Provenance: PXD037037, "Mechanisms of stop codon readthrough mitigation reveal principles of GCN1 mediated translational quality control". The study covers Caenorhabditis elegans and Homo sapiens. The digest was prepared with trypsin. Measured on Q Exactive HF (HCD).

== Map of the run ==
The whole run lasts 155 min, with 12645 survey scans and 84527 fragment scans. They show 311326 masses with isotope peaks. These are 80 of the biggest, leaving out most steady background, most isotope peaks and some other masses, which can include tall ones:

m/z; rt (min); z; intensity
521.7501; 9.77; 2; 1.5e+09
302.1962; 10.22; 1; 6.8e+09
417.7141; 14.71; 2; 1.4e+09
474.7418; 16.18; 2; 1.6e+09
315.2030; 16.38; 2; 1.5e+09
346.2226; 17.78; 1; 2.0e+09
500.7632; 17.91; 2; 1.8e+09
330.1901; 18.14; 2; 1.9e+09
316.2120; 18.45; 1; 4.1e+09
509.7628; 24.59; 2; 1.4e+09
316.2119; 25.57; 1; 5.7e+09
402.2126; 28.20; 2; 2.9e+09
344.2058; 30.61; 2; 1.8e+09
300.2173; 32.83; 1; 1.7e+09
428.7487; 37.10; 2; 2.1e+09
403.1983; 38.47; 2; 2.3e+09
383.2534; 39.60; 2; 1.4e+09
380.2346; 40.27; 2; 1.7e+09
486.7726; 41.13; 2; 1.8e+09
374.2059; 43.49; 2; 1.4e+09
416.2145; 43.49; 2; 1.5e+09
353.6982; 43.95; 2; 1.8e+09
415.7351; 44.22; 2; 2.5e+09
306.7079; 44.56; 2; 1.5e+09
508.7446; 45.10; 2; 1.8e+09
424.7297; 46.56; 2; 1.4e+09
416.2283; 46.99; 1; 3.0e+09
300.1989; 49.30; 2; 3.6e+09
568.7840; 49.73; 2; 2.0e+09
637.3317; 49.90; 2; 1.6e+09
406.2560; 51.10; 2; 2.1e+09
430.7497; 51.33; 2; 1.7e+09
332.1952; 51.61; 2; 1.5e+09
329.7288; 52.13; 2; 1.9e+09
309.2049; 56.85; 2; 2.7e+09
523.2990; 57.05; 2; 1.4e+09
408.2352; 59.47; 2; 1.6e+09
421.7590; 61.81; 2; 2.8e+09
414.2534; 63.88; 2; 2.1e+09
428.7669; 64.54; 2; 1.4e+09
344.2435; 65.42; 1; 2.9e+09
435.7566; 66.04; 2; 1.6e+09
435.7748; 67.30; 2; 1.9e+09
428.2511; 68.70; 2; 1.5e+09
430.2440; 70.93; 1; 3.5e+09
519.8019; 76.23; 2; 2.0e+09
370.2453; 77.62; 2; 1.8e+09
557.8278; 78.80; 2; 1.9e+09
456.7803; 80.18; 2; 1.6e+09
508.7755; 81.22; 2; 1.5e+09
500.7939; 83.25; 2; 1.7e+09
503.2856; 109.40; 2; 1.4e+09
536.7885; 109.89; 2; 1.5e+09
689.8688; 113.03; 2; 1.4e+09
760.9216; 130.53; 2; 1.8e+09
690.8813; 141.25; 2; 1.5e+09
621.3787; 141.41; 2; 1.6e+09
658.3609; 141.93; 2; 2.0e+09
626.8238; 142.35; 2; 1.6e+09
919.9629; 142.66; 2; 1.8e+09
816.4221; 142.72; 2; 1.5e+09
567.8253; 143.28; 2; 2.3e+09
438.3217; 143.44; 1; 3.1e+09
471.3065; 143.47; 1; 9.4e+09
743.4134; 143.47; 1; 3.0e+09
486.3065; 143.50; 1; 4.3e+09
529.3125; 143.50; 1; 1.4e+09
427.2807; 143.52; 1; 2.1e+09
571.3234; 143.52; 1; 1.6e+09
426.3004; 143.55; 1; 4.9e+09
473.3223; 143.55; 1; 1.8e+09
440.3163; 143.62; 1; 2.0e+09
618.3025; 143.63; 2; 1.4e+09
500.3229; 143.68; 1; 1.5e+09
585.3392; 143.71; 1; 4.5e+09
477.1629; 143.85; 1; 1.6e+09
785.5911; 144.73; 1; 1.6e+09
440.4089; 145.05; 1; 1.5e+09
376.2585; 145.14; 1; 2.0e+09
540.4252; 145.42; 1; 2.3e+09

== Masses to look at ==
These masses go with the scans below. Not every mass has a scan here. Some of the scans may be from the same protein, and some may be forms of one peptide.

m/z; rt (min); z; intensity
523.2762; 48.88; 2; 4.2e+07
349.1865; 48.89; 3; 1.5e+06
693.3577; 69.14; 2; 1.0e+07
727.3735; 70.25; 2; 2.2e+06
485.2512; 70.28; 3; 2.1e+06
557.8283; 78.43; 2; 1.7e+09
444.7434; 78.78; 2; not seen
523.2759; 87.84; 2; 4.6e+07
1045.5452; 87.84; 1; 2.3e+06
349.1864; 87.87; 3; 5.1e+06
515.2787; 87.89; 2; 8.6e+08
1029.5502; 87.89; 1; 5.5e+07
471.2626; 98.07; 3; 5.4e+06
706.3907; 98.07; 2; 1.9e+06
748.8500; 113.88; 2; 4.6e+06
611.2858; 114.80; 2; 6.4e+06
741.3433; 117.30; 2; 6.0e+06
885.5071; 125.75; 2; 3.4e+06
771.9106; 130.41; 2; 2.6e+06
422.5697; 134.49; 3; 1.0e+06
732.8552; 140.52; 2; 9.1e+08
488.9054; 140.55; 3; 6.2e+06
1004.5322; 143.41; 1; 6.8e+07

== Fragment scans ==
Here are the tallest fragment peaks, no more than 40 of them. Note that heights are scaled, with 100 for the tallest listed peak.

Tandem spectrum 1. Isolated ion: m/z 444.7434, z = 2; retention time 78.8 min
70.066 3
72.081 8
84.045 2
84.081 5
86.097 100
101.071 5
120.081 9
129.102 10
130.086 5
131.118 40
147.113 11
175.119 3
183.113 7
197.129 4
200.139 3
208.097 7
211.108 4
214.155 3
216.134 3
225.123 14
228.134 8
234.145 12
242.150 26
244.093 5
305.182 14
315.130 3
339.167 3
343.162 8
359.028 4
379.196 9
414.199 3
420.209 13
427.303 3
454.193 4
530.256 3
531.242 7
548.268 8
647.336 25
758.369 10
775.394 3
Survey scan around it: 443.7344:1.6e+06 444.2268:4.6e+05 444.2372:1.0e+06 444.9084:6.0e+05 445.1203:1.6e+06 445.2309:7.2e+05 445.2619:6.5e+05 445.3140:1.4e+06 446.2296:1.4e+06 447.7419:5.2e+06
Assigned peaks: imm V at 72.081; imm Q-17 at 84.045; imm K-17 at 84.081; imm L/I at 86.097; imm Q at 101.071; y1-18 at 129.102; y1-17 at 130.086; y1 at 147.113; QV-28 internal at 200.139; a2 at 214.155; y2-18 at 216.134; b2-17 at 225.123; QV internal at 228.134; y2 at 234.145; b2 at 242.150; QD internal at 244.093; y3 at 305.182; QDA internal at 315.130; VQD internal at 343.162; y7-18^2 at 379.196; VQDA internal at 414.199; y4 at 420.209; y5-18 at 530.256; y5-17 at 531.242; y5 at 548.268; y6 at 647.336; y7-17 at 758.369; y7 at 775.394
Possible sequences:
1. LQVQDASK (confident)
From: ADP/ATP translocase (ant-1.1, O45865)

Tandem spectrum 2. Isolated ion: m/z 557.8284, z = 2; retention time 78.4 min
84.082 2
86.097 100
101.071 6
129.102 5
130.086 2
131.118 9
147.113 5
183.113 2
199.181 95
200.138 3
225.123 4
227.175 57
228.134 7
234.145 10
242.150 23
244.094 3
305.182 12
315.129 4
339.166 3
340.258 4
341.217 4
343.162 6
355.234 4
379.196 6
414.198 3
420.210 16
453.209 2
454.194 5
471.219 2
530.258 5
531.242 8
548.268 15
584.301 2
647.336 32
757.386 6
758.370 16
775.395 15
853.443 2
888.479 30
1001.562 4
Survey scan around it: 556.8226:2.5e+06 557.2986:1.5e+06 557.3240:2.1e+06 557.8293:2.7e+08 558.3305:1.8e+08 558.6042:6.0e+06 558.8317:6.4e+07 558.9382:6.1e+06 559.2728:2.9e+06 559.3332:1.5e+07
Relative to scan 1, this peptide measures about 226.17 Da heavier. Recurring here: that scan's y1, y2, y3, y4, y5, y6 and y7.
Assigned peaks: imm K-17 at 84.082; imm L/I at 86.097; imm Q at 101.071; y1-18 at 129.102; y1-17 at 130.086; y1 at 147.113; a2 at 199.181; QV-28 internal at 200.138; b2 at 227.175; QV internal at 228.134; y2 at 234.145; LQ internal at 242.150; QD internal at 244.094; y3 at 305.182; QDA internal at 315.129; b3 at 340.258; LQV internal at 341.217; VQD internal at 343.162; LLQ internal at 355.234; y7-18^2 at 379.196; VQDA internal at 414.198; y4 at 420.210; QVQD internal at 471.219; y5-18 at 530.258; y5-17 at 531.242; y5 at 548.268; y6 at 647.336; y7-18 at 757.386; y7-17 at 758.370; y7 at 775.395; y8 at 888.479; y9 at 1001.562
Possible sequences:
1. LLLQVQDASK (confident)
From: ADP/ATP translocase (ant-1.1, O45865)

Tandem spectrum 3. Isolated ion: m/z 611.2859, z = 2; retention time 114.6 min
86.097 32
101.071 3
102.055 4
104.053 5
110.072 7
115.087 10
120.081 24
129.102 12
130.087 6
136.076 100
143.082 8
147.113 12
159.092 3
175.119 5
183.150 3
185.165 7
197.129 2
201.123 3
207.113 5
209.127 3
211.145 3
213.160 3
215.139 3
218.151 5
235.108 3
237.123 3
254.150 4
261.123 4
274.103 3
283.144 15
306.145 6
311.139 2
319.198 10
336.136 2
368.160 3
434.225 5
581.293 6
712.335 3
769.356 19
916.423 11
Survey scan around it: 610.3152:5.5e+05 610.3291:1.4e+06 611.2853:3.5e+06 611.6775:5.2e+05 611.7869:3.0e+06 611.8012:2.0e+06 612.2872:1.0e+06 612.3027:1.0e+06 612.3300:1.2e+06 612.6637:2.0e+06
Assigned peaks: imm M at 104.053; a2 at 115.087; imm F at 120.081; y1-18 at 129.102; y1-17 at 130.087; imm Y at 136.076; b2 at 143.082; y1 at 147.113; y2-17 at 201.123; AY-28 internal at 207.113; y2 at 218.151; AY internal at 235.108; YF-28 internal at 283.144; b3 at 306.145; YF internal at 311.139; y3 at 319.198; FGM internal at 336.136; YFG internal at 368.160; y4 at 434.225; y5 at 581.293; y6 at 712.335; y7 at 769.356; y8 at 916.423
Possible sequences:
1. AAYFGMFDTAK (confident)
From: ADP/ATP translocase (ant-1.1, O45865)

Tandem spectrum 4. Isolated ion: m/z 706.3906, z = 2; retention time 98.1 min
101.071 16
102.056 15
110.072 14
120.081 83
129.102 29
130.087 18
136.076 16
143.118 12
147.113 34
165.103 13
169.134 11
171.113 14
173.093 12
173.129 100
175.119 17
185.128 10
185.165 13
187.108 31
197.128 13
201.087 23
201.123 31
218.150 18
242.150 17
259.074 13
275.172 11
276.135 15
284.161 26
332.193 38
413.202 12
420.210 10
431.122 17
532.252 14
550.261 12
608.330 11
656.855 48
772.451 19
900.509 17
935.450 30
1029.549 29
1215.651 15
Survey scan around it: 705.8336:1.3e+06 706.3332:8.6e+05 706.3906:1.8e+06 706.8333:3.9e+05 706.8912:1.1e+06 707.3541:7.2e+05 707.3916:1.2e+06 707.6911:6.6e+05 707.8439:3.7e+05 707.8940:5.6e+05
Assigned peaks: imm Q at 101.071; imm E at 102.056; a2 at 169.134; y1 at 175.119; b2 at 197.128; VAA internal at 242.150; PK[Carboxymethyl]E internal at 413.202; y10^2 at 608.330; y11^2 at 656.855; y7 at 772.451; y8 at 900.509; y9 at 1029.549; y10 at 1215.651
Possible sequences:
1. VPK[Carboxymethyl]EQGVAALWR (leaning)
From: ADP/ATP translocase (ant-1.1, O45865), if the peptide is right

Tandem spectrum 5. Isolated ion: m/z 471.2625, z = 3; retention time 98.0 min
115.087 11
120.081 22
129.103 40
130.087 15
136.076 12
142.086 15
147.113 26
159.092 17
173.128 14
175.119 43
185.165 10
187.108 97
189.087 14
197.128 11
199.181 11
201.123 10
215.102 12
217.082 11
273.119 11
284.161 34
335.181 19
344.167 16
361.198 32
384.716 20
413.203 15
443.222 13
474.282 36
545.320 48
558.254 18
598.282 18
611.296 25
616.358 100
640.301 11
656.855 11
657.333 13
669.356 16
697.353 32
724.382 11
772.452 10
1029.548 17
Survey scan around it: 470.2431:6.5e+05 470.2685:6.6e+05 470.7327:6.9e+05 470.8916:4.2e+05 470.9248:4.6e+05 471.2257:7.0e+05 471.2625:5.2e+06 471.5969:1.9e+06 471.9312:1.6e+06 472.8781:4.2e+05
Assigned peaks: imm W at 159.092; y1 at 175.119; b2 at 197.128; PK[Carboxymethyl] internal at 284.161; y2 at 361.198; PK[Carboxymethyl]E internal at 413.203; y3 at 474.282; y4 at 545.320; PK[Carboxymethyl]EQG internal at 598.282; y5 at 616.358; y11^2 at 656.855; a6 at 669.356; b6 at 697.353; y7 at 772.452; y9 at 1029.548
Possible sequences:
1. VPK[Carboxymethyl]EQGVAALWR (leaning)
From: ADP/ATP translocase (ant-1.1, O45865), if the peptide is right

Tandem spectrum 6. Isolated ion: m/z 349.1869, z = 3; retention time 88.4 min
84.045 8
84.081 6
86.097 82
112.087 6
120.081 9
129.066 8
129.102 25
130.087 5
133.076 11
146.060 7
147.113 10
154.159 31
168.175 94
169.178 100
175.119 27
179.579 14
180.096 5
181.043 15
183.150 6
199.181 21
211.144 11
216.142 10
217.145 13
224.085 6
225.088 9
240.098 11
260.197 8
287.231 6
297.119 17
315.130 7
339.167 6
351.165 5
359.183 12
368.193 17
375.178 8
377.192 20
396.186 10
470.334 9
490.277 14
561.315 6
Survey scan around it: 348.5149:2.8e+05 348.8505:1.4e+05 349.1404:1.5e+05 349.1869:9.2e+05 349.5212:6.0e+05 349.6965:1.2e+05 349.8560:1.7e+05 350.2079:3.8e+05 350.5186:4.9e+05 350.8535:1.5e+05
Assigned peaks: imm E-18 at 84.045; imm L/I at 86.097; imm R-17 at 112.087; y1 at 175.119; b2-18 at 240.098; b3-18 at 297.119; b3 at 315.130; y2-18 at 359.183; y2 at 377.192; b4-18 at 396.186; y3 at 490.277; y4 at 561.315
Possible sequences:
1. EQGVAALW[Oxidation]R (fairly confident)
From: ADP/ATP translocase (ant-1.1, O45865)

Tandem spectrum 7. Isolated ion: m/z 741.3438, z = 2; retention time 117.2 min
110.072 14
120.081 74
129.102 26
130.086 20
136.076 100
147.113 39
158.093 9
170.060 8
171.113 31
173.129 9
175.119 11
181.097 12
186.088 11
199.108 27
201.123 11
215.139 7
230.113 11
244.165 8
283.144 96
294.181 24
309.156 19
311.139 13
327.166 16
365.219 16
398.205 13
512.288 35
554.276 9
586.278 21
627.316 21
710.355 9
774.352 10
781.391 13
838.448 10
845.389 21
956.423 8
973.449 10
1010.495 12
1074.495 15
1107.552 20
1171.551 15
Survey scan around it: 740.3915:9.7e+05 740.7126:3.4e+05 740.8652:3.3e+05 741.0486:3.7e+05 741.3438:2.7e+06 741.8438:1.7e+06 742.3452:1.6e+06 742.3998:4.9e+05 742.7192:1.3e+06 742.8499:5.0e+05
Assigned peaks: imm F at 120.081; y1-18 at 129.102; y1-17 at 130.086; imm Y at 136.076; y1 at 147.113; PT-28 internal at 171.113; PT-18 internal at 181.097; PT internal at 199.108; TQ internal at 230.113; a2 at 283.144; y2 at 294.181; PTQ-18 internal at 309.156; b2 at 311.139; PTQ internal at 327.166; y3 at 365.219; PTQA internal at 398.205; y4 at 512.288; y10-64^2 at 554.276; y10^2 at 586.278; y5 at 627.316; y6-64 at 710.355; y6 at 774.352; y7-64 at 781.391; y7 at 845.389; y8-17 at 956.423; y8 at 973.449; y9-64 at 1010.495; y9 at 1074.495; y10-64 at 1107.552; y10 at 1171.551
Possible sequences:
1. YFPTQAM[Oxidation]N[Deamidated]FAFK (confident)
From: ADP/ATP translocase (ant-1.1, O45865)

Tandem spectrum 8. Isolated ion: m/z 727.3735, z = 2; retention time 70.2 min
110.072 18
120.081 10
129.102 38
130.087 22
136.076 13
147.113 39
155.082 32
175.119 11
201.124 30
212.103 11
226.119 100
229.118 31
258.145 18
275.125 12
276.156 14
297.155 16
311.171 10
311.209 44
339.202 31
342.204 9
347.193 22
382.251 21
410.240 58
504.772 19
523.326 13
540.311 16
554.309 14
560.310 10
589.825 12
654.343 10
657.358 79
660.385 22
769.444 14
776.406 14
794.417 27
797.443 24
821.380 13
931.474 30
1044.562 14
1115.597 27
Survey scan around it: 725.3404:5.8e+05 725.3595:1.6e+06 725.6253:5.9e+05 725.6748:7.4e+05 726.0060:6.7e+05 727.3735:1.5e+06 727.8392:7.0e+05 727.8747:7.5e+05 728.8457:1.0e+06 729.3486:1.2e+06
Assigned peaks: y1-18 at 129.102; y1-17 at 130.087; imm Y at 136.076; y1 at 147.113; a2 at 201.124; b2 at 229.118; b3 at 342.204; y7 at 821.380; y8-18 at 931.474
Possible sequences:
1. DILYKNTLDC[Carbamidomethyl]AK (fairly confident)
From: ADP/ATP translocase (ant-1.1, O45865)

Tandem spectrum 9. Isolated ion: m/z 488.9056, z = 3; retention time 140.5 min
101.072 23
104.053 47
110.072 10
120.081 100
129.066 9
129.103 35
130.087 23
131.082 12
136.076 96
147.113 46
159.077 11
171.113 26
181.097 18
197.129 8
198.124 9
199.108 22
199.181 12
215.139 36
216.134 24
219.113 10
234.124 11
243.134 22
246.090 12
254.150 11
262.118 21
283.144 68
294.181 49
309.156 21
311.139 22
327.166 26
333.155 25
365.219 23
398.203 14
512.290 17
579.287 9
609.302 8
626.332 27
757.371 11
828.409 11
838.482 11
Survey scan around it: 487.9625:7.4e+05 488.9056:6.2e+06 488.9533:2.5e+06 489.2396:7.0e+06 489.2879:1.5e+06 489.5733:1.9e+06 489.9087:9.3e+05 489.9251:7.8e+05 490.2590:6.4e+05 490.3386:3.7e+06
Against scan 7, this peptide measures about 16.98 Da lighter. Shared peaks include that scan's b2, y1, y2, y3 and y4. Shifted by that mass: scan 7's y6 to 757.371, y7 to 828.409.
Assigned peaks: imm Q at 101.072; imm M at 104.053; imm F at 120.081; y1-18 at 129.103; y1-17 at 130.087; imm Y at 136.076; y1 at 147.113; PT-28 internal at 171.113; PT-18 internal at 181.097; PT internal at 199.108; FA internal at 219.113; NF-28 internal at 234.124; MN internal at 246.090; NF internal at 262.118; a2 at 283.144; y2 at 294.181; PTQ-18 internal at 309.156; b2 at 311.139; PTQ internal at 327.166; NFA internal at 333.155; y3 at 365.219; PTQA internal at 398.203; y4 at 512.290; y5-17 at 609.302; y5 at 626.332; y6 at 757.371; y7 at 828.409
Possible sequences:
1. YFPTQAMNFAFK (confident)
From: ADP/ATP translocase (ant-1.1, O45865)

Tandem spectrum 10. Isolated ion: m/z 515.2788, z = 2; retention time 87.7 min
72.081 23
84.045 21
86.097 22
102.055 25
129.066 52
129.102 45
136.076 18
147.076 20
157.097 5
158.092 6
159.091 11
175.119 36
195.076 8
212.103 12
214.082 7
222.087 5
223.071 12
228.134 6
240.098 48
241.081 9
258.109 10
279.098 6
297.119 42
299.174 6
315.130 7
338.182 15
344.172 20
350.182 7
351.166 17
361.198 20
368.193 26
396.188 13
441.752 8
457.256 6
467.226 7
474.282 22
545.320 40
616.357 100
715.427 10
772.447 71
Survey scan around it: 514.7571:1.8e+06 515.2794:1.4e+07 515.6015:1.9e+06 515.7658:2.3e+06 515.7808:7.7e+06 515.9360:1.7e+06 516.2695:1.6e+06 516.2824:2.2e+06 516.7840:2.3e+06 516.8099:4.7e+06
Against scan 6, this peptide measures about 16.00 Da lighter. Recurring here: that scan's b3 and y1. Moved by the same mass: that scan's y2 to 361.198, y3 to 474.282, y4 to 545.320.
Assigned peaks: imm V at 72.081; imm E-18 at 84.045; imm L/I at 86.097; a1 at 102.055; GV-28 internal at 129.102; GV internal at 157.097; y1-17 at 158.092; imm W at 159.091; y1 at 175.119; GVA internal at 228.134; b2-18 at 240.098; b2-17 at 241.081; b2 at 258.109; b3-18 at 297.119; GVAA internal at 299.174; b3 at 315.130; y2-17 at 344.172; y2 at 361.198; b4-18 at 396.188; y3-17 at 457.256; b5-18 at 467.226; y3 at 474.282; y4 at 545.320; y5 at 616.357; y6 at 715.427; y7 at 772.447
Possible sequences:
1. EQGVAALWR (confident)
From: ADP/ATP translocase (ant-1.1, O45865)

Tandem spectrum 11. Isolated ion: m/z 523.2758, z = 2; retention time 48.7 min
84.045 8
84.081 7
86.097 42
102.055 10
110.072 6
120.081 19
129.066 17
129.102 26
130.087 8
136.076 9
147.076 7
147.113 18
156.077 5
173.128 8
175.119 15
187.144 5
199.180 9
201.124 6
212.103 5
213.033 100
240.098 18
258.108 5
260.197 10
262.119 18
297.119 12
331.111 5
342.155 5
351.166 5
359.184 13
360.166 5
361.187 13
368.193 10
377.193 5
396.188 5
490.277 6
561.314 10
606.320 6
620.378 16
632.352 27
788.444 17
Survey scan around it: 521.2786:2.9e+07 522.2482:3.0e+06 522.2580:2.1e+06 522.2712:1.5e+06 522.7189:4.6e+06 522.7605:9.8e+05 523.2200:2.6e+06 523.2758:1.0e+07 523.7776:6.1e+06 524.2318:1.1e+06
The same neutral mass as scan 6, at another charge, but 40 min earlier. Shared peaks include that scan's y1, y2, y3 and y4.
Assigned peaks: imm E-18 at 84.045; imm L/I at 86.097; a1 at 102.055; y1 at 175.119; b2-18 at 240.098; b2 at 258.108; b3-18 at 297.119; y2-18 at 359.184; y2-17 at 360.166; y2 at 377.193; b4-18 at 396.188; y3 at 490.277; y4 at 561.314; y5 at 632.352; y7 at 788.444
Possible sequences:
1. EQGVAALW[Oxidation]R (fairly confident)
From: ADP/ATP translocase (ant-1.1, O45865)

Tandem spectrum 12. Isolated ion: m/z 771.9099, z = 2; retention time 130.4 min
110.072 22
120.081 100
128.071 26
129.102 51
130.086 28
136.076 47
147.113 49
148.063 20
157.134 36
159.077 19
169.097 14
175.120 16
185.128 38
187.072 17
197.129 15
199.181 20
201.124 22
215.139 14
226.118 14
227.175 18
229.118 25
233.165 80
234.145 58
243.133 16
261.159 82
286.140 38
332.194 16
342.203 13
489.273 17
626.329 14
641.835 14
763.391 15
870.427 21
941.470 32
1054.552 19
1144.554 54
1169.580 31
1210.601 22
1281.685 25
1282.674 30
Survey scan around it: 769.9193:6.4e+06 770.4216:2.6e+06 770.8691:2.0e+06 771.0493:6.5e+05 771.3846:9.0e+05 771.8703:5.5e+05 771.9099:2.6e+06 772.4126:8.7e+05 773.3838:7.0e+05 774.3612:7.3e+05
Assigned peaks: no ion series assigned
Possible sequences: no peptide assigned

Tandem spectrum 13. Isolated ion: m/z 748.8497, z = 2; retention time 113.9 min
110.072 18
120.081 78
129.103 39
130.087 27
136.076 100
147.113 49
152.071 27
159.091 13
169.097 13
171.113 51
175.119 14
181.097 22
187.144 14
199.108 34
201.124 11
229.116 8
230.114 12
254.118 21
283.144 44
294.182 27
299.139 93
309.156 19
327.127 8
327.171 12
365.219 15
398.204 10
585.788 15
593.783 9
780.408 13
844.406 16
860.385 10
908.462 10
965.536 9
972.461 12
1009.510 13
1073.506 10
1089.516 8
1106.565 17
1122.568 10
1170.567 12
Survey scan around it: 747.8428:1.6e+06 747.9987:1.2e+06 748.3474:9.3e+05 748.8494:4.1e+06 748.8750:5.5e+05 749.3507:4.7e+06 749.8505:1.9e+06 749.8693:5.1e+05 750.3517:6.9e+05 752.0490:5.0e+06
Against scan 9, the neutral mass is about 31.99 Da heavier. The peaks in common include that scan's y1, y2 and y3.
Assigned peaks: imm F at 120.081; y1-18 at 129.103; y1-17 at 130.087; imm Y at 136.076; y1 at 147.113; a2 at 283.144; y2 at 294.182; y3 at 365.219; PTQA internal at 398.204; y10^2 at 593.783
Possible sequences:
1. YFPTQAM[Dioxidation]NFAFK (fairly confident)
From: ADP/ATP translocase (ant-1.1, O45865)

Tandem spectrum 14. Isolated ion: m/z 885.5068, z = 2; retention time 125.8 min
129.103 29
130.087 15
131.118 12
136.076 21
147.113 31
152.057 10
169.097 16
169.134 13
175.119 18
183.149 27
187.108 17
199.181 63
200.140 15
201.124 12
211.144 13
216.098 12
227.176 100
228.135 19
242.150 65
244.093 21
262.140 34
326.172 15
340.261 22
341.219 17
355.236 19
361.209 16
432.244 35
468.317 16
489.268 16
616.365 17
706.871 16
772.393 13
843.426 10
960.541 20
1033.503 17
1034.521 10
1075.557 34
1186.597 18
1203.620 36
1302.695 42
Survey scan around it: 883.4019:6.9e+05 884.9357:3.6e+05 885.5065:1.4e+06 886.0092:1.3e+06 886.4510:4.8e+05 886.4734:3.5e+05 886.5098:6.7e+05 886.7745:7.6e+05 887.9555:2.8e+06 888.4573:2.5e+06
Compared with scan 2, this peptide measures about 655.36 Da heavier. Recurring here: scan 2's b2, b3 and y1. Shifted by that mass: scan 2's y3 to 960.541 (y9 here), y4 to 1075.557 (y10 here), y5 to 1203.620 (y11 here), y6 to 1302.695 (y12 here).
Assigned peaks: y1-18 at 129.103; y1-17 at 130.087; y1 at 147.113; a2 at 199.181; QV-28 internal at 200.140; QD-28 internal at 216.098; b2 at 227.176; QV internal at 228.135; LQ internal at 242.150; QD internal at 244.093; y2 at 262.140; b3 at 340.261; LQV internal at 341.219; LLQ internal at 355.236; y3 at 361.209; y4 at 432.244; b4 at 468.317; y6 at 616.365; y13-18^2 at 706.871; y9 at 960.541; y10 at 1075.557; y11-17 at 1186.597; y11 at 1203.620; y12 at 1302.695
Possible sequences:
1. LLLQVQDASK[Carboxymethyl]AIAVDK (leaning)
From: ADP/ATP translocase (ant-1.1, O45865), if the peptide is right

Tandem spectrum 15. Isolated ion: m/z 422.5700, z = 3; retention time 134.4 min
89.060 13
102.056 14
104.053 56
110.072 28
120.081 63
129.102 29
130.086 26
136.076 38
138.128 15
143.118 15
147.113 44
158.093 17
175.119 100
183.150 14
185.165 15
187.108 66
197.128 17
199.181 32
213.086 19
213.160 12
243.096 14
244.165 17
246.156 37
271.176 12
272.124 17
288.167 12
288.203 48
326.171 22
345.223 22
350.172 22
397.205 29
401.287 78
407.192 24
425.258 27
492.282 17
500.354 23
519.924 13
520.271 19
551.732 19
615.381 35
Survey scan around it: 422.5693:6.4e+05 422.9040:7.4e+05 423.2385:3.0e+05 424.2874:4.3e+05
Assigned peaks: imm M at 104.053; imm Y at 136.076; y1-17 at 158.093; y1 at 175.119; VL-28 internal at 185.165; VL internal at 213.160; y2-17 at 271.176; y2 at 288.203; b2 at 350.172; y3 at 401.287; b3 at 407.192; a4 at 492.282; y4 at 500.354; b4 at 520.271; y5 at 615.381
Possible sequences:
1. YK[Carboxymethyl]GIMDVLIR (leaning)
From: ADP/ATP translocase (ant-1.1, O45865), if the peptide is right

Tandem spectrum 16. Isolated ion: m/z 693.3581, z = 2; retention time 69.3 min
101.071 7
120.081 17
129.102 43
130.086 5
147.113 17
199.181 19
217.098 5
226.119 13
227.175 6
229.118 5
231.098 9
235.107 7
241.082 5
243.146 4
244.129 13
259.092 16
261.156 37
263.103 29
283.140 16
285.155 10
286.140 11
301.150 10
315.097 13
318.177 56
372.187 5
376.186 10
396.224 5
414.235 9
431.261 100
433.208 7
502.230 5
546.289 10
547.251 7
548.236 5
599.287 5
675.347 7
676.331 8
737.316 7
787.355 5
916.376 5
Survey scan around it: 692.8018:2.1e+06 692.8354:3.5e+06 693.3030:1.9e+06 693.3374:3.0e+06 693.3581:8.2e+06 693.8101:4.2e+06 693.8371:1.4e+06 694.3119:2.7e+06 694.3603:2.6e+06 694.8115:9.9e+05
Assigned peaks: imm F at 120.081; y1-18 at 129.102; y1-17 at 130.086; y1 at 147.113; a2 at 199.181; b2 at 227.175; y5 at 599.287; y7 at 787.355
Possible sequences:
1. IIKNEGMSAM[Oxidation]FK at M+1 (leaning)
2. IIKNEGM[Oxidation]SAMFK at M+1 (doubtful)
From: a variant or close relative of ADP/ATP translocase (ant-1.1, O45865), if the peptide is right

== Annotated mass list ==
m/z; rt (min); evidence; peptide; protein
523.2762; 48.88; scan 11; EQGVAALW[Oxidation]R; ant-1.1
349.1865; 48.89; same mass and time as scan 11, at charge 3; EQGVAALW[Oxidation]R; ant-1.1
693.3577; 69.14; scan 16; IIKNEGMSAM[Oxidation]FK at M+1 (uncertain); a variant or close relative of ant-1.1, if the peptide is right
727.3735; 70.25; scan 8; DILYKNTLDC[Carbamidomethyl]AK; ant-1.1
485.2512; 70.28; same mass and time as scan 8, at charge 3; DILYKNTLDC[Carbamidomethyl]AK; ant-1.1
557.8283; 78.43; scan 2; LLLQVQDASK; ant-1.1
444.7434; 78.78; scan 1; LQVQDASK; ant-1.1
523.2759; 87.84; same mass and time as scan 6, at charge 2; EQGVAALW[Oxidation]R; ant-1.1
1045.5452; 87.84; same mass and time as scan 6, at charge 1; EQGVAALW[Oxidation]R; ant-1.1
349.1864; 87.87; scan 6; EQGVAALW[Oxidation]R; ant-1.1
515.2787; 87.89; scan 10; EQGVAALWR; ant-1.1
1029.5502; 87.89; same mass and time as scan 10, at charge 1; EQGVAALWR; ant-1.1
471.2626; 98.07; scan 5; VPK[Carboxymethyl]EQGVAALWR (uncertain); ant-1.1, if the peptide is right
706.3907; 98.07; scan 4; VPK[Carboxymethyl]EQGVAALWR (uncertain); ant-1.1, if the peptide is right
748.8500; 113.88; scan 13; YFPTQAM[Dioxidation]NFAFK; ant-1.1
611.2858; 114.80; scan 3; AAYFGMFDTAK; ant-1.1
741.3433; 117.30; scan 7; YFPTQAM[Oxidation]N[Deamidated]FAFK; ant-1.1
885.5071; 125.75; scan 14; LLLQVQDASK[Carboxymethyl]AIAVDK (uncertain); ant-1.1, if the peptide is right
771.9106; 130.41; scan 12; no label; -
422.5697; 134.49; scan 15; YK[Carboxymethyl]GIMDVLIR (uncertain); ant-1.1, if the peptide is right
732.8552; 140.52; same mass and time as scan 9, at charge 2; YFPTQAMNFAFK; ant-1.1
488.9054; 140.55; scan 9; YFPTQAMNFAFK; ant-1.1
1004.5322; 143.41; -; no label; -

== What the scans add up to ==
- Scans 1, 2, 3, 6, 7, 8, 9, 10, 11 and 13: 6 peptides of ADP/ATP translocase (ant-1.1, O45865). These scans cover residues 38-47, 68-76, 85-96, 192-202 and 250-261 of its 300 residues. Scans 4, 5, 14, 15 and 16 may belong here too.